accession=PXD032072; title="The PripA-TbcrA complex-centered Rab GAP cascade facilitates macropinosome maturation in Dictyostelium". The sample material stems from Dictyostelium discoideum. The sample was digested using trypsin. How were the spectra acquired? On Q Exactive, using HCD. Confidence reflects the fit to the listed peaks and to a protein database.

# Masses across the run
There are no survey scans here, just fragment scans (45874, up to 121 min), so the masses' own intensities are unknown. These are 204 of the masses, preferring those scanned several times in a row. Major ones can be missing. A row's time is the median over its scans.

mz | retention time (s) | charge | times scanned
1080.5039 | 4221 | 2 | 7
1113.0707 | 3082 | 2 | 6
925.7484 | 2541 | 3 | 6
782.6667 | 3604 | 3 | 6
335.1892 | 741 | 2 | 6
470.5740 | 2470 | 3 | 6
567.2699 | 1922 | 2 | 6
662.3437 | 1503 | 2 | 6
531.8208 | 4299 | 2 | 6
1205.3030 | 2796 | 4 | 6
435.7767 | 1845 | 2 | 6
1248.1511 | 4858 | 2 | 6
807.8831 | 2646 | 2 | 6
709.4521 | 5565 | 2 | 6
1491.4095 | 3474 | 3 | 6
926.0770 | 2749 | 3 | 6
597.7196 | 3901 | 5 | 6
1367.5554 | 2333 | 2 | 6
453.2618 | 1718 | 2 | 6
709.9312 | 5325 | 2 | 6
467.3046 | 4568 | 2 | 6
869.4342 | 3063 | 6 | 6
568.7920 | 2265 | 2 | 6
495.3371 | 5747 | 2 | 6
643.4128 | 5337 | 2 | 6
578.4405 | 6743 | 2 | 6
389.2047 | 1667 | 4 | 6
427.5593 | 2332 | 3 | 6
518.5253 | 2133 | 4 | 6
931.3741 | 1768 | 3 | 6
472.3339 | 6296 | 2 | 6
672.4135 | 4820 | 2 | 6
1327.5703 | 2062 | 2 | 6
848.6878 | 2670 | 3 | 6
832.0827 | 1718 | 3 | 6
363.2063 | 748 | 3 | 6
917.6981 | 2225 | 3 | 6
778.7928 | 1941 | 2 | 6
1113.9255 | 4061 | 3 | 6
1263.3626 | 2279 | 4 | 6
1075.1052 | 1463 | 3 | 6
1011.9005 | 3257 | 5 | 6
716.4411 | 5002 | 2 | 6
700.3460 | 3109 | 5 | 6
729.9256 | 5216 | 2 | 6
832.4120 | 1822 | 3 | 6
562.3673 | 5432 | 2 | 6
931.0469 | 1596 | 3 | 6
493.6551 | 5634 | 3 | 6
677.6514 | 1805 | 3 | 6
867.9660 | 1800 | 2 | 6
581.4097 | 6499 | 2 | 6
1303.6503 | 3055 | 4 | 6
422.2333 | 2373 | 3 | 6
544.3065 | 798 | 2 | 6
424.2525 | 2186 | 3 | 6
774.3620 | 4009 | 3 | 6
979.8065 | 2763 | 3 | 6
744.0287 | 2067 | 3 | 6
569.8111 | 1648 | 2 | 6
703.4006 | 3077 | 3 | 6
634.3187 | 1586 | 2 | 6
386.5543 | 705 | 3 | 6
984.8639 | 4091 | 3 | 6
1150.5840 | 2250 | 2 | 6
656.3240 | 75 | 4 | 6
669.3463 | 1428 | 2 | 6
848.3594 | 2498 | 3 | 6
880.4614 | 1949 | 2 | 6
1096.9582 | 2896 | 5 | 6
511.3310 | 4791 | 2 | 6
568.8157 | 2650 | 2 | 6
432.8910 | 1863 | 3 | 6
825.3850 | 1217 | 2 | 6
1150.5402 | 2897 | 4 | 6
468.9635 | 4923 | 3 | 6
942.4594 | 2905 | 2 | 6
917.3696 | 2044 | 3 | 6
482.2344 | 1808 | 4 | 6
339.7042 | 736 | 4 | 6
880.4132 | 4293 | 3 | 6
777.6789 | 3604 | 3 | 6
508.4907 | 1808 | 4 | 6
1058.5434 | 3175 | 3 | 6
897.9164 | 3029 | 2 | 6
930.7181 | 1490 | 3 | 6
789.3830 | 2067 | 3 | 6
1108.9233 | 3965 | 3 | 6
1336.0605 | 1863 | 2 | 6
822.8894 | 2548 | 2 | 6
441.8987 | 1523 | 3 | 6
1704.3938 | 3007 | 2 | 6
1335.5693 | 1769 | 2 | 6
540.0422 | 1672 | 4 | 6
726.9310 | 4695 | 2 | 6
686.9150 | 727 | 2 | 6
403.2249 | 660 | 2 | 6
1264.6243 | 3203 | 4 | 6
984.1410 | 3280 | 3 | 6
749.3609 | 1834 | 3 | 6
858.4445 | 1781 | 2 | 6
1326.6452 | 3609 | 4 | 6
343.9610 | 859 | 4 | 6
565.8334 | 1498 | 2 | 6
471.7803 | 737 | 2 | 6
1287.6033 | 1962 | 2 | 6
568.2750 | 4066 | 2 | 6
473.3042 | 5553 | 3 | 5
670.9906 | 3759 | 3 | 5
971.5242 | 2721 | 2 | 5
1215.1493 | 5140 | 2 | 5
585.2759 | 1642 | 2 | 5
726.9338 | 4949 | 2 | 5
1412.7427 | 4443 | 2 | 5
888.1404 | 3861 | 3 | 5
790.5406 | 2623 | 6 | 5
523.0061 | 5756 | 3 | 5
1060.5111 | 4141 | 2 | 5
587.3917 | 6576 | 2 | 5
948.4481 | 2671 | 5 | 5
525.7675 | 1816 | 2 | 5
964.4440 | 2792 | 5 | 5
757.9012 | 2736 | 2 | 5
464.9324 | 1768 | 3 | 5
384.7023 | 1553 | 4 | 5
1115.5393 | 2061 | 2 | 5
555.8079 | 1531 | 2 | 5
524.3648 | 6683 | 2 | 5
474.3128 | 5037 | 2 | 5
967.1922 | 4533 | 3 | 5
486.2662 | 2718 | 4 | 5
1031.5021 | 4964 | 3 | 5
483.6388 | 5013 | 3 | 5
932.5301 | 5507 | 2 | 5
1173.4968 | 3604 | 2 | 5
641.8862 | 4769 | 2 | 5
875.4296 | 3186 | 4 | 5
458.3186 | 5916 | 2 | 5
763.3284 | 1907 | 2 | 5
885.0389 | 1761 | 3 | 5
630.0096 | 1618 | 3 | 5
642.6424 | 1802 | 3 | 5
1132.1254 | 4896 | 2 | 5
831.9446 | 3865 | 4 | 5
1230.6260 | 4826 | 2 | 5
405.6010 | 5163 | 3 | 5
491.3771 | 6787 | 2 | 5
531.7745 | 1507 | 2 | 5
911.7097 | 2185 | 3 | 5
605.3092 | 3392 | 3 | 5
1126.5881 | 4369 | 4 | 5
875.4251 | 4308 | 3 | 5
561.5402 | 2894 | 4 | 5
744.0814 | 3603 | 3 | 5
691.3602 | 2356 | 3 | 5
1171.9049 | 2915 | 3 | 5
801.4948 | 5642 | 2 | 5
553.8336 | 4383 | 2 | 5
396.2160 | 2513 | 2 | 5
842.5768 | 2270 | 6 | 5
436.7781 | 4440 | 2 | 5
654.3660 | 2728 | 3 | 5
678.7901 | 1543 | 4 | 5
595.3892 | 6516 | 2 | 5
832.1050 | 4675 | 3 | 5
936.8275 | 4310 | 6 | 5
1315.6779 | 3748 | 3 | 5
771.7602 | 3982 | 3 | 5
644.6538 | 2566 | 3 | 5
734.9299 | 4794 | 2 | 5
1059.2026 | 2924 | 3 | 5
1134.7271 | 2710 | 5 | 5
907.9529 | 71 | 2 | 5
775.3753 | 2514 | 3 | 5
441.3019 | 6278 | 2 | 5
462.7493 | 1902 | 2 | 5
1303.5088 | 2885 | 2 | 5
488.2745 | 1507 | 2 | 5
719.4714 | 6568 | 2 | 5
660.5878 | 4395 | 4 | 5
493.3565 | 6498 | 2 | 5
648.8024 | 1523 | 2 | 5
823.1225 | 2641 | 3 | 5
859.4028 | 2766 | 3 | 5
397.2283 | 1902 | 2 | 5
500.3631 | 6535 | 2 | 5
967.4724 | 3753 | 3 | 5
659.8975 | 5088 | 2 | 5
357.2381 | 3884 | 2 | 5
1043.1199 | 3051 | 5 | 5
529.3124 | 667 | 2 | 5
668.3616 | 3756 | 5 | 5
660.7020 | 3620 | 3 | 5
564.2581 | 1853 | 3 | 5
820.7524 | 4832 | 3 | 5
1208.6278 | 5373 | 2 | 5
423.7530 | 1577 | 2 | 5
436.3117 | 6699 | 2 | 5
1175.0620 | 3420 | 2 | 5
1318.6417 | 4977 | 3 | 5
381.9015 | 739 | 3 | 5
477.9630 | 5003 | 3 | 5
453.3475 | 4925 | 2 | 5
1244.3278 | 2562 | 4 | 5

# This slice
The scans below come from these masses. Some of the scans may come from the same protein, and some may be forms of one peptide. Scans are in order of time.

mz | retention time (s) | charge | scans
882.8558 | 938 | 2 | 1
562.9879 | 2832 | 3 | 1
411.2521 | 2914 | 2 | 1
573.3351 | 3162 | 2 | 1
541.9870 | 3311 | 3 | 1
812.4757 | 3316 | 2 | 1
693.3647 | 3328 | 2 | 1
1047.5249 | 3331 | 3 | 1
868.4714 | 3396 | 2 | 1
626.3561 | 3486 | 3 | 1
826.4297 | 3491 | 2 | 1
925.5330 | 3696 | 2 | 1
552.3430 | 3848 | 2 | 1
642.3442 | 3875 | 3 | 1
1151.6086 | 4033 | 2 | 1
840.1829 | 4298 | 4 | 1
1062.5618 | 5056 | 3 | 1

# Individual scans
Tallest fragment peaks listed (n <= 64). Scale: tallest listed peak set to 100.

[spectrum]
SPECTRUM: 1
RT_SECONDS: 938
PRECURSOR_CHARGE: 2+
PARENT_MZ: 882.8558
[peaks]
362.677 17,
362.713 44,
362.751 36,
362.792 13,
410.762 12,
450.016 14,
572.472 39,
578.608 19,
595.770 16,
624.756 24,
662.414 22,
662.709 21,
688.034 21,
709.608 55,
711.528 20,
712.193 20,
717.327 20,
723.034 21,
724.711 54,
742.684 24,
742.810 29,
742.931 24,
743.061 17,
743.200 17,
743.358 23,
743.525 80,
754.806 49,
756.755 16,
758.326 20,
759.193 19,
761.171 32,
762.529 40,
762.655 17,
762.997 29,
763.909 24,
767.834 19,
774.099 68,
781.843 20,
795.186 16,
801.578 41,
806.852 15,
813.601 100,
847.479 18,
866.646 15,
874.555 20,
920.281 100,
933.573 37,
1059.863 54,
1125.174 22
Marked peaks: -
Hits: unassigned

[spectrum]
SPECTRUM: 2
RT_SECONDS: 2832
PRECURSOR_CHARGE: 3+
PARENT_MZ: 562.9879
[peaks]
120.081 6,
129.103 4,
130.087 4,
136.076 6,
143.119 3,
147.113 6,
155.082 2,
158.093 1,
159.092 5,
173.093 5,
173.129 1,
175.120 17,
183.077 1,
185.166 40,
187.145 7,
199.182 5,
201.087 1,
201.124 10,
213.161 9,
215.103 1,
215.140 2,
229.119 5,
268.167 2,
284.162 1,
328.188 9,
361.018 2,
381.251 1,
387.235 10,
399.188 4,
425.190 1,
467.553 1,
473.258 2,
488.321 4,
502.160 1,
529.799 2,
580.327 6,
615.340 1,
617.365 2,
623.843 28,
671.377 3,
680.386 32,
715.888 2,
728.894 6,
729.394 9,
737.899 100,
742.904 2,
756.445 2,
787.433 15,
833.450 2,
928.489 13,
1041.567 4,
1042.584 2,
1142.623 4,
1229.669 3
Marked peaks:
737.899 → y13^2
185.166 → a2
680.386 → y12^2
623.843 → y11^2
175.120 → y1
787.433 → y14^2
928.489 → y8-17
387.235 → y6^2
201.124 → internal LS
213.161 → b2
729.394 → y13-18^2+i
328.188 → b3
187.145 → internal TI-28
580.327 → y10^2
728.894 → y13-18^2
229.119 → internal DL
488.321 → y4
1142.623 → y10-17
1041.567 → y9-17
671.377 → y12-18^2
215.140 → internal TI
756.445 → y6-17
529.799 → y9^2
617.365 → y5
473.258 → y8^2
215.103 → internal VD
173.129 → internal LS-28
158.093 → y1-17
Hits: {"LVDLSTIGDRETIVR": 0.99}
From: Probable polyketide synthase 16 (pks16, Q869W9) (or a close relative)

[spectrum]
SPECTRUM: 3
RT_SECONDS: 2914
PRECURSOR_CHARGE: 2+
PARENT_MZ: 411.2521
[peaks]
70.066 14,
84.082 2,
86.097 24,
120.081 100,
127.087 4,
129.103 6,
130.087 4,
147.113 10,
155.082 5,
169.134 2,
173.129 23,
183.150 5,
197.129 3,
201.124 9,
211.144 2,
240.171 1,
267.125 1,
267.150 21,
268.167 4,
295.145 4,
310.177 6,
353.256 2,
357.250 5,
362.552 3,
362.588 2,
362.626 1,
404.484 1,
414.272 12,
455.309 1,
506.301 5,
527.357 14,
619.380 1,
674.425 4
Marked peaks:
120.081 → imm F
86.097 → imm L/I
267.150 → a2
527.357 → y5
70.066 → imm P
414.272 → y4
147.113 → y1
129.103 → y1-18
357.250 → y3
155.082 → internal GP
183.150 → internal PL-28
674.425 → y6
130.087 → y1-17
127.087 → internal GP-28
268.167 → internal LGP
295.145 → b2
211.144 → internal PL
84.082 → imm K-17
Hits: {"FFLGPLK": 0.99}
From: Phosphatidylinositol-3,4,5-trisphosphate 3-phosphatase (DDB_G0289979, Q54GT8)

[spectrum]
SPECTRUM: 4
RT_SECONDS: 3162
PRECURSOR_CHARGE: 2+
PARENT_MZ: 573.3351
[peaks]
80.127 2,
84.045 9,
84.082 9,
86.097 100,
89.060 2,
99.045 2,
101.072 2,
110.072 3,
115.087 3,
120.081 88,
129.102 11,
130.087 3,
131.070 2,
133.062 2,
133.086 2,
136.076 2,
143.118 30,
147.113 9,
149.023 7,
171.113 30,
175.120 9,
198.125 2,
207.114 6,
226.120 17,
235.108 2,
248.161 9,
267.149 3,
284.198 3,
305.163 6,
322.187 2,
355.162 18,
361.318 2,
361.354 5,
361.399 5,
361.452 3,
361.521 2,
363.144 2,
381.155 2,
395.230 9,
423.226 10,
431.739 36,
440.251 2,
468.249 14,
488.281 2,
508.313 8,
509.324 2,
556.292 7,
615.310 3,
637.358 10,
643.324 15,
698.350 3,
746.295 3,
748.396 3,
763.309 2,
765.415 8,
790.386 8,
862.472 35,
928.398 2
Marked peaks:
86.097 → imm L/I
120.081 → imm F
431.739 → y7^2
862.472 → y7
143.118 → a2
171.113 → b2
355.162 → internal PQE
226.120 → internal PQ
468.249 → internal LPQE
129.102 → y1-18
637.358 → y5
423.226 → y7-17^2
84.045 → imm E-18
84.082 → imm K-17
248.161 → y2
147.113 → y1
395.230 → y3
765.415 → y6
508.313 → y4
284.198 → b3
130.087 → y1-17
748.396 → y6-17
198.125 → internal PQ-28
488.281 → y8^2
101.072 → imm Q
Hits: {"GLLPQEIFTK": 0.99}
From: Probable polyketide synthase 16 (pks16, Q869W9)

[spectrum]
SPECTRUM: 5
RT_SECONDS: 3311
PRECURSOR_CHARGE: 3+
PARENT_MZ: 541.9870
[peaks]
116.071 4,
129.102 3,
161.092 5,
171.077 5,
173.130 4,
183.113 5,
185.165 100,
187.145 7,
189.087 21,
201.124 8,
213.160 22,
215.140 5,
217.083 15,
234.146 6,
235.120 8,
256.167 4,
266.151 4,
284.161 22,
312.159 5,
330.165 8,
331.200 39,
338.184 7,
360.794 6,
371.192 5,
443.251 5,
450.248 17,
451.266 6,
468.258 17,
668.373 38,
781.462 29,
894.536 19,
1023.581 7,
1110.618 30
Marked peaks:
185.165 → a2
331.200 → y3
668.373 → y6
1110.618 → y10
781.462 → y7
213.160 → b2
189.087 → internal ST
894.536 → y8
468.258 → y4
450.248 → y4-18
217.083 → internal SE
235.120 → internal HP
201.124 → internal IS
330.165 → internal ISE
1023.581 → y9
187.145 → internal TI-28
338.184 → internal SIH
234.146 → y2
451.266 → internal LSIH
443.251 → internal ISEL
171.077 → internal ST-18
215.140 → internal TI
161.092 → internal ST-28
183.113 → internal IS-18
173.130 → internal IS-28
129.102 → y1-18
Hits: {"VISTISELLSIHPSK": 0.99}
From: Probable polyketide synthase 16 (pks16, Q869W9) (or a close relative)

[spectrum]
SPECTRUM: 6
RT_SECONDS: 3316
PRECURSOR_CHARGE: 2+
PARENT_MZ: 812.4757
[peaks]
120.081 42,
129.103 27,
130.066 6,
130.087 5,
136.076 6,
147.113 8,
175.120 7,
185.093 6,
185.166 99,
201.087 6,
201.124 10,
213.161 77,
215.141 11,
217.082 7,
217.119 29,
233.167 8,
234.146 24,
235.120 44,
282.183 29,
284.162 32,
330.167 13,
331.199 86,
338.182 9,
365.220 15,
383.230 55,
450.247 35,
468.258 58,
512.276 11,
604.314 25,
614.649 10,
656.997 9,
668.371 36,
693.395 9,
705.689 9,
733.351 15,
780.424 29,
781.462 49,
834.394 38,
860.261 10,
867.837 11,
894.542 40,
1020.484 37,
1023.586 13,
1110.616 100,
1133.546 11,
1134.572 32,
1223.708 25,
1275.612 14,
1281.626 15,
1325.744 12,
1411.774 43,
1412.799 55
Same neutral mass as scan 5, in a different charge state and at about the same time. Shared peaks include that scan's y2, y3, y4, y6, y7, y8, y9 and y10.
Marked peaks:
1110.616 → y10
185.166 → a2
331.199 → y3
213.161 → b2
468.258 → y4
383.230 → b4-18
781.462 → y7
235.120 → internal HP
1411.774 → y13
894.542 → y8
668.371 → y6
450.247 → y4-18
217.119 → y2-17
282.183 → b3-18
129.103 → y1-18
1223.708 → y11
234.146 → y2
330.167 → internal ISE
1023.586 → y9
215.141 → internal TI
201.124 → internal IS
338.182 → internal SIH
147.113 → y1
217.082 → internal SE
185.093 → internal PS
130.087 → y1-17
Hits: {"VISTISELLSIHPSK": 0.99}
From: Probable polyketide synthase 16 (pks16, Q869W9) (or a close relative)

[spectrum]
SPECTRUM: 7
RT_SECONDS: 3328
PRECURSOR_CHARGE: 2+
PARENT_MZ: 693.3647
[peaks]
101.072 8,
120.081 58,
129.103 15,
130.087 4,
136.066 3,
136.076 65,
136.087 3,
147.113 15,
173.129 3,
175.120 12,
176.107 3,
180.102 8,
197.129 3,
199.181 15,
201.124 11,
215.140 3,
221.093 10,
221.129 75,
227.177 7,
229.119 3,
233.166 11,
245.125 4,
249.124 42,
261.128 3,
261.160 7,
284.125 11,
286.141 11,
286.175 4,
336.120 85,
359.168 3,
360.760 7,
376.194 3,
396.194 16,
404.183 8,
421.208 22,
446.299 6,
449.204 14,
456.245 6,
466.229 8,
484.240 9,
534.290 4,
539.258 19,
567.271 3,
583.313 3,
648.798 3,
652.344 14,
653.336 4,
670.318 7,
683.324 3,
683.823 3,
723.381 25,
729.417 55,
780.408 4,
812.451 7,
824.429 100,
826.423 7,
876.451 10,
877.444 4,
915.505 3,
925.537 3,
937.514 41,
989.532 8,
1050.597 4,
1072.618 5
Marked peaks:
824.429 → y7
336.120 → b3
136.076 → imm Y
937.514 → y8
723.381 → y6
421.208 → a4
539.258 → y4
199.181 → internal LI-28
652.344 → y5
449.204 → b4
175.120 → y1
201.124 → internal DL-28
286.141 → internal GDL
221.093 → b2
227.177 → internal LI
286.175 → internal ITA
245.125 → y2-17
1050.597 → y9
359.168 → y3-17
583.313 → y10^2
376.194 → y3
229.119 → internal DL
215.140 → internal IT
197.129 → internal IT-18
Hits: {"YGDLITAIYNSR": 0.99}
From: Probable polyketide synthase 16 (pks16, Q869W9) (or a close relative)
Likely also present: TFFLM[Oxidation]PGESLVK [z=2] - y1 147.113, b2 249.124, b3 396.194, y4 446.299, y7 729.417, y8 876.451, y9 989.532

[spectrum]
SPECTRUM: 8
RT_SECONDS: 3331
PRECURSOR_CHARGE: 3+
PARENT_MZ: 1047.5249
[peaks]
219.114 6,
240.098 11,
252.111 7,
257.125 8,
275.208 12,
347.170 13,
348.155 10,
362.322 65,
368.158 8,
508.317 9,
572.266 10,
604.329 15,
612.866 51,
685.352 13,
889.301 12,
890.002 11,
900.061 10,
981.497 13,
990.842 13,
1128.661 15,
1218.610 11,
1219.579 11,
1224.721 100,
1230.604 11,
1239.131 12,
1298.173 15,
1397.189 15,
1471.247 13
Marked peaks:
1224.721 → y11
612.866 → y11^2
604.329 → y5
685.352 → b6
1219.579 → y21-17^2
572.266 → b5
Hits: {"IETNNITQDDEEEQQQPPSILIVQTEK via the M+1 peak": 0.60}
From: Probable polyketide synthase 16 (pks16, Q869W9), if the peptide is right

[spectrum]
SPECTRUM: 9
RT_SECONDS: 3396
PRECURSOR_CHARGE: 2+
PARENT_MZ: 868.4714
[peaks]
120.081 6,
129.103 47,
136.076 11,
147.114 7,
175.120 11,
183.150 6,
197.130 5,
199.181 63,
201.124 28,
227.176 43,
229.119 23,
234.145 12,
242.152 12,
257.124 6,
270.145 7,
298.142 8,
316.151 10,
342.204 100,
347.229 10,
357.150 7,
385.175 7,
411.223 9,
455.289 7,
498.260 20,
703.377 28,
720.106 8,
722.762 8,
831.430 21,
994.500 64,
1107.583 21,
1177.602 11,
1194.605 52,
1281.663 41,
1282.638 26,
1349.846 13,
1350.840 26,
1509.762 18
Marked peaks:
342.204 → b3
994.500 → y8
199.181 → a2
1194.605 → y10
129.103 → y1-18
227.176 → b2
1281.663 → y11
703.377 → y6
201.124 → internal LS
229.119 → internal ID
1107.583 → y9
831.430 → y7
1509.762 → y13
234.145 → y2
242.152 → internal QL
136.076 → imm Y
1177.602 → y10-17
316.151 → internal DLS
347.229 → y3
298.142 → internal DLS-18
147.114 → y1
455.289 → b4
Hits: {"IIDLSSIYQNNQLSK": 0.99}
From: Probable polyketide synthase 16 (pks16, Q869W9)

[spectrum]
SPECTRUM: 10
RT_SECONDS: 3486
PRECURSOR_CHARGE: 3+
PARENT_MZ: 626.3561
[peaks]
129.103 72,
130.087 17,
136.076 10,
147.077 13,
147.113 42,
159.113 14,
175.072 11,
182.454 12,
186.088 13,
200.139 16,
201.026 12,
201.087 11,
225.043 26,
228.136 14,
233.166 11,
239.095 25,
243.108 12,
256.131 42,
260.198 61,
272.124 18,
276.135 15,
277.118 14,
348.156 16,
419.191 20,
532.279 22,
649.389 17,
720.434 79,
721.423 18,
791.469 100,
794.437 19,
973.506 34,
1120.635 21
Marked peaks:
791.469 → y7
720.434 → y6
129.103 → y1-18
260.198 → y2
147.113 → y1
256.131 → b3-18
973.506 → b9
1120.635 → y10
419.191 → internal AAEF
272.124 → internal AAE
649.389 → y5
130.087 → y1-17
348.156 → internal AEF
200.139 → internal VQ-28
228.136 → internal VQ
277.118 → internal EF
147.077 → a2
243.108 → internal QN
201.087 → internal AE
175.072 → b2
Hits: {"SSVQNIKDTLAAEFILK": 0.99}
From: Phosphatidylinositol-3,4,5-trisphosphate 3-phosphatase (DDB_G0289979, Q54GT8)

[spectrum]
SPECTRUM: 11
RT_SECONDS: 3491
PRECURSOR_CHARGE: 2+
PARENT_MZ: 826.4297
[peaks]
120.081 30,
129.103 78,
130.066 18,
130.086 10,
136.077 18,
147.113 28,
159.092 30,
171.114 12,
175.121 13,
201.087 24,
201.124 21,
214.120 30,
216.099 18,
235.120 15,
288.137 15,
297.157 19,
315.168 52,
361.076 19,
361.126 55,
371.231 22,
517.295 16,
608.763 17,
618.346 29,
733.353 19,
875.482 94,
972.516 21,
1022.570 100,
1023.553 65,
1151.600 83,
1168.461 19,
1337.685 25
Marked peaks:
1022.570 → y9
875.482 → y8
1151.600 → y10
129.103 → y1-18
315.168 → b3
159.092 → imm W
120.081 → imm F
214.120 → b2
618.346 → y5
147.113 → y1
1337.685 → y11
371.231 → y3-17
201.124 → internal SL
297.157 → b3-18
216.099 → internal NT
517.295 → y4
288.137 → internal TW
130.086 → y1-17
Hits: {"VNTWEFGSLTEQLK": 0.99}
From: S5 DRBM domain-containing protein (DDB_G0293090, Q54CA5)

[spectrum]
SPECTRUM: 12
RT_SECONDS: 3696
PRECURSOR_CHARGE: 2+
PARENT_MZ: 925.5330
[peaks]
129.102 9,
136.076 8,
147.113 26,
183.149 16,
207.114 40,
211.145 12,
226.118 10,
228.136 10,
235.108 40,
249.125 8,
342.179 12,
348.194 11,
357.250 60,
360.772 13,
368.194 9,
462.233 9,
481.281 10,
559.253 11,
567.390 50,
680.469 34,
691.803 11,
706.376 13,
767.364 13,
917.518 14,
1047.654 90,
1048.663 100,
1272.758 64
Marked peaks:
1048.663 → y10+i
1047.654 → y10
1272.758 → y12
357.250 → y3
567.390 → y5
207.114 → a2
235.108 → b2
680.469 → y6
147.113 → y1
183.149 → internal LP-28
211.145 → internal LP
342.179 → internal INN
559.253 → b5-17
348.194 → b3
228.136 → internal IN
226.118 → internal PQ
129.102 → y1-18
462.233 → b4
368.194 → internal PNGV
Hits: {"SFINNPQPNGVLPLPIK via the M+2 peak": 0.99}
From: Phosphatidylinositol-3,4,5-trisphosphate 3-phosphatase (DDB_G0289979, Q54GT8)

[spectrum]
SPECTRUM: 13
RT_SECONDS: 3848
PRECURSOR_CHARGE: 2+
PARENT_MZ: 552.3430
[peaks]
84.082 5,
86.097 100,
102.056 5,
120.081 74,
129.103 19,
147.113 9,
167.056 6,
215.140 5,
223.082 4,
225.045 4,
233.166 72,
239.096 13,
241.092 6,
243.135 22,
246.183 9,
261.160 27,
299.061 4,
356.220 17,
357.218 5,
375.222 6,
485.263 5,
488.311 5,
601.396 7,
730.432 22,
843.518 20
Marked peaks:
86.097 → imm L/I
120.081 → imm F
233.166 → a2
261.160 → b2
243.135 → internal IE
730.432 → y6
843.518 → y7
129.103 → y1-18
356.220 → internal IEI
147.113 → y1
246.183 → y2
601.396 → y5
375.222 → y3
84.082 → imm K-17
485.263 → internal EILE
488.311 → y4
357.218 → y3-18
102.056 → imm E
215.140 → internal IE-28
Hits: {"LFIEILEVK": 0.99}
From: Phosphatidylinositol-3,4,5-trisphosphate 3-phosphatase (DDB_G0289979, Q54GT8)

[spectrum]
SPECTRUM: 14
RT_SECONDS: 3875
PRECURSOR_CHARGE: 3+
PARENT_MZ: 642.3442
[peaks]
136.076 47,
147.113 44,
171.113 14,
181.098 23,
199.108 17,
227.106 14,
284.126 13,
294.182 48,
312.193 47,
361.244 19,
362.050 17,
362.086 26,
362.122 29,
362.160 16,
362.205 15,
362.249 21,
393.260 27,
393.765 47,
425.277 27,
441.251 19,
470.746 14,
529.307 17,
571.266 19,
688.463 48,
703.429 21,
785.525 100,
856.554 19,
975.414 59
Marked peaks:
785.525 → y7
975.414 → b9-18
688.463 → y6
294.182 → internal PTL-18
312.193 → internal PTL
147.113 → y1
393.260 → y7^2
425.277 → internal PTLI
571.266 → b5
361.244 → y3
Hits: {"ANFHTGMFSFPTLILTK": 0.90}
From: Phosphatidylinositol-3,4,5-trisphosphate 3-phosphatase (DDB_G0289979, Q54GT8)

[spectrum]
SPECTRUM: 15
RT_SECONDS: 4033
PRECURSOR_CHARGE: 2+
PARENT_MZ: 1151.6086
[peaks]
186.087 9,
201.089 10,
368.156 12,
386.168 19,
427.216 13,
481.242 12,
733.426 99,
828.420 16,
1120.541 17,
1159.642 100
Marked peaks:
1159.642 → y10
733.426 → y6
386.168 → b4
828.420 → b8
481.242 → b5-18
368.156 → b4-18
201.089 → b2
186.087 → internal AN
Hits: {"EAANIVTESEVPITDPTQFIK": 0.90}
From: S5 DRBM domain-containing protein (DDB_G0293090, Q54CA5)

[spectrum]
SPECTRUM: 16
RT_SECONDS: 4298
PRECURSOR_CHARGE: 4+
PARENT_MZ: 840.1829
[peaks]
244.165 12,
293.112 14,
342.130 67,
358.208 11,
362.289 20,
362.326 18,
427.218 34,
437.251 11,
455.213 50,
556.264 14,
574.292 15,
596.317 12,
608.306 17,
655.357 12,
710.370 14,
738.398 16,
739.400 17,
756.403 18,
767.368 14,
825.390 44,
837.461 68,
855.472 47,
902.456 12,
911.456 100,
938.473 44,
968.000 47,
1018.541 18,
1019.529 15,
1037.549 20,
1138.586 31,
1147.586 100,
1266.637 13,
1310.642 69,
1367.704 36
Marked peaks:
1147.586 → b10
911.456 → y16^2
1310.642 → b11
837.461 → b8-18
342.130 → internal PED
455.213 → internal LPED
855.472 → b8
968.000 → y17^2
825.390 → y7
938.473 → y8
1367.704 → y12
1138.586 → y10
1037.549 → y9
756.403 → b7
1018.541 → b9
738.398 → b7-18
1019.529 → y9-18
574.292 → b10^2
556.264 → internal PEDIT
710.370 → y6
293.112 → internal YE
1266.637 → y11
655.357 → b6
596.317 → y5
902.456 → y16-18^2
244.165 → y2
358.208 → y3
437.251 → b4
Hits: {"SVLHFATVYEYILPEDITQTVIDNTHNPK": 0.99}
From: Probable polyketide synthase 16 (pks16, Q869W9)

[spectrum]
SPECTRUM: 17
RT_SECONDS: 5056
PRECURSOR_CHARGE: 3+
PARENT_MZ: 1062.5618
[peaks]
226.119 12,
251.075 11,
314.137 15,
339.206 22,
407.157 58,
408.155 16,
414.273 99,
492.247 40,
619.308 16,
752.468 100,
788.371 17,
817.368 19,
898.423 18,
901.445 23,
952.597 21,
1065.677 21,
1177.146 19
Marked peaks:
752.468 → y7
414.273 → y4
407.157 → b4
339.206 → internal PLQ
1065.677 → y10
952.597 → y9
817.368 → b8-17
619.308 → b6
314.137 → internal PTD
226.119 → internal QP
Hits: {"FGSDIVNTFDIAHYNPTDIISLPLQPLGK": 0.60}
From: PH domain-containing protein (DDB_G0271552, Q86JG3), if the peptide is right

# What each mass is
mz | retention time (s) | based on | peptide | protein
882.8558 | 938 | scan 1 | no label | -
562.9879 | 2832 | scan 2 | LVDLSTIGDRETIVR | pks16 (or a close relative)
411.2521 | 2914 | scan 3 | FFLGPLK | Phosphatidylinositol-3,4,5-trisphosphate 3-phosphatase (Q54GT8)
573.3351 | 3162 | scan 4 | GLLPQEIFTK | pks16
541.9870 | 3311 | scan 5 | VISTISELLSIHPSK | pks16 (or a close relative)
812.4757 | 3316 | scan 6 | VISTISELLSIHPSK | pks16 (or a close relative)
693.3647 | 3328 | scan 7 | YGDLITAIYNSR | pks16 (or a close relative)
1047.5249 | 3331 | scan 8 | IETNNITQDDEEEQQQPPSILIVQTEK via the M+1 peak (uncertain) | pks16, if the peptide is right
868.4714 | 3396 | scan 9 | IIDLSSIYQNNQLSK | pks16
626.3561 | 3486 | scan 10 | SSVQNIKDTLAAEFILK | Phosphatidylinositol-3,4,5-trisphosphate 3-phosphatase (Q54GT8)
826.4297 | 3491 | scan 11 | VNTWEFGSLTEQLK | S5 DRBM domain-containing protein (Q54CA5)
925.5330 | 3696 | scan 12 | SFINNPQPNGVLPLPIK via the M+2 peak | Phosphatidylinositol-3,4,5-trisphosphate 3-phosphatase (Q54GT8)
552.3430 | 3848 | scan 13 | LFIEILEVK | Phosphatidylinositol-3,4,5-trisphosphate 3-phosphatase (Q54GT8)
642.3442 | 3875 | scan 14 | ANFHTGMFSFPTLILTK | Phosphatidylinositol-3,4,5-trisphosphate 3-phosphatase (Q54GT8)
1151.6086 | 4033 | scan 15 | EAANIVTESEVPITDPTQFIK | S5 DRBM domain-containing protein (Q54CA5)
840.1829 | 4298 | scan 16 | SVLHFATVYEYILPEDITQTVIDNTHNPK | pks16
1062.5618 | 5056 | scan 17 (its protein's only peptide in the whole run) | FGSDIVNTFDIAHYNPTDIISLPLQPLGK (uncertain) | PH domain-containing protein (Q86JG3), if the peptide is right (rests on one peptide)

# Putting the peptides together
- Scans 2, 4, 5, 6, 7, 9 and 16: 6 peptides of Probable polyketide synthase 16 (pks16, Q869W9). These scans cover residues 1451-1465, 1807-1821, 1892-1901, 2047-2058, 2323-2351 and 2515-2529 of its 2603 residues. 3 of the peptides could also come from a close relative. Scan 8 may belong here too.
- Scans 3, 10, 12, 13 and 14: 5 peptides of Phosphatidylinositol-3,4,5-trisphosphate 3-phosphatase (DDB_G0289979, Q54GT8). These scans cover residues 210-216, 289-305, 521-529, 540-556 and 617-633 of its 904 residues.
- Scans 11 and 15: 2 peptides of S5 DRBM domain-containing protein (DDB_G0293090, Q54CA5). These scans cover residues 679-692 and 1066-1086 of its 2007 residues.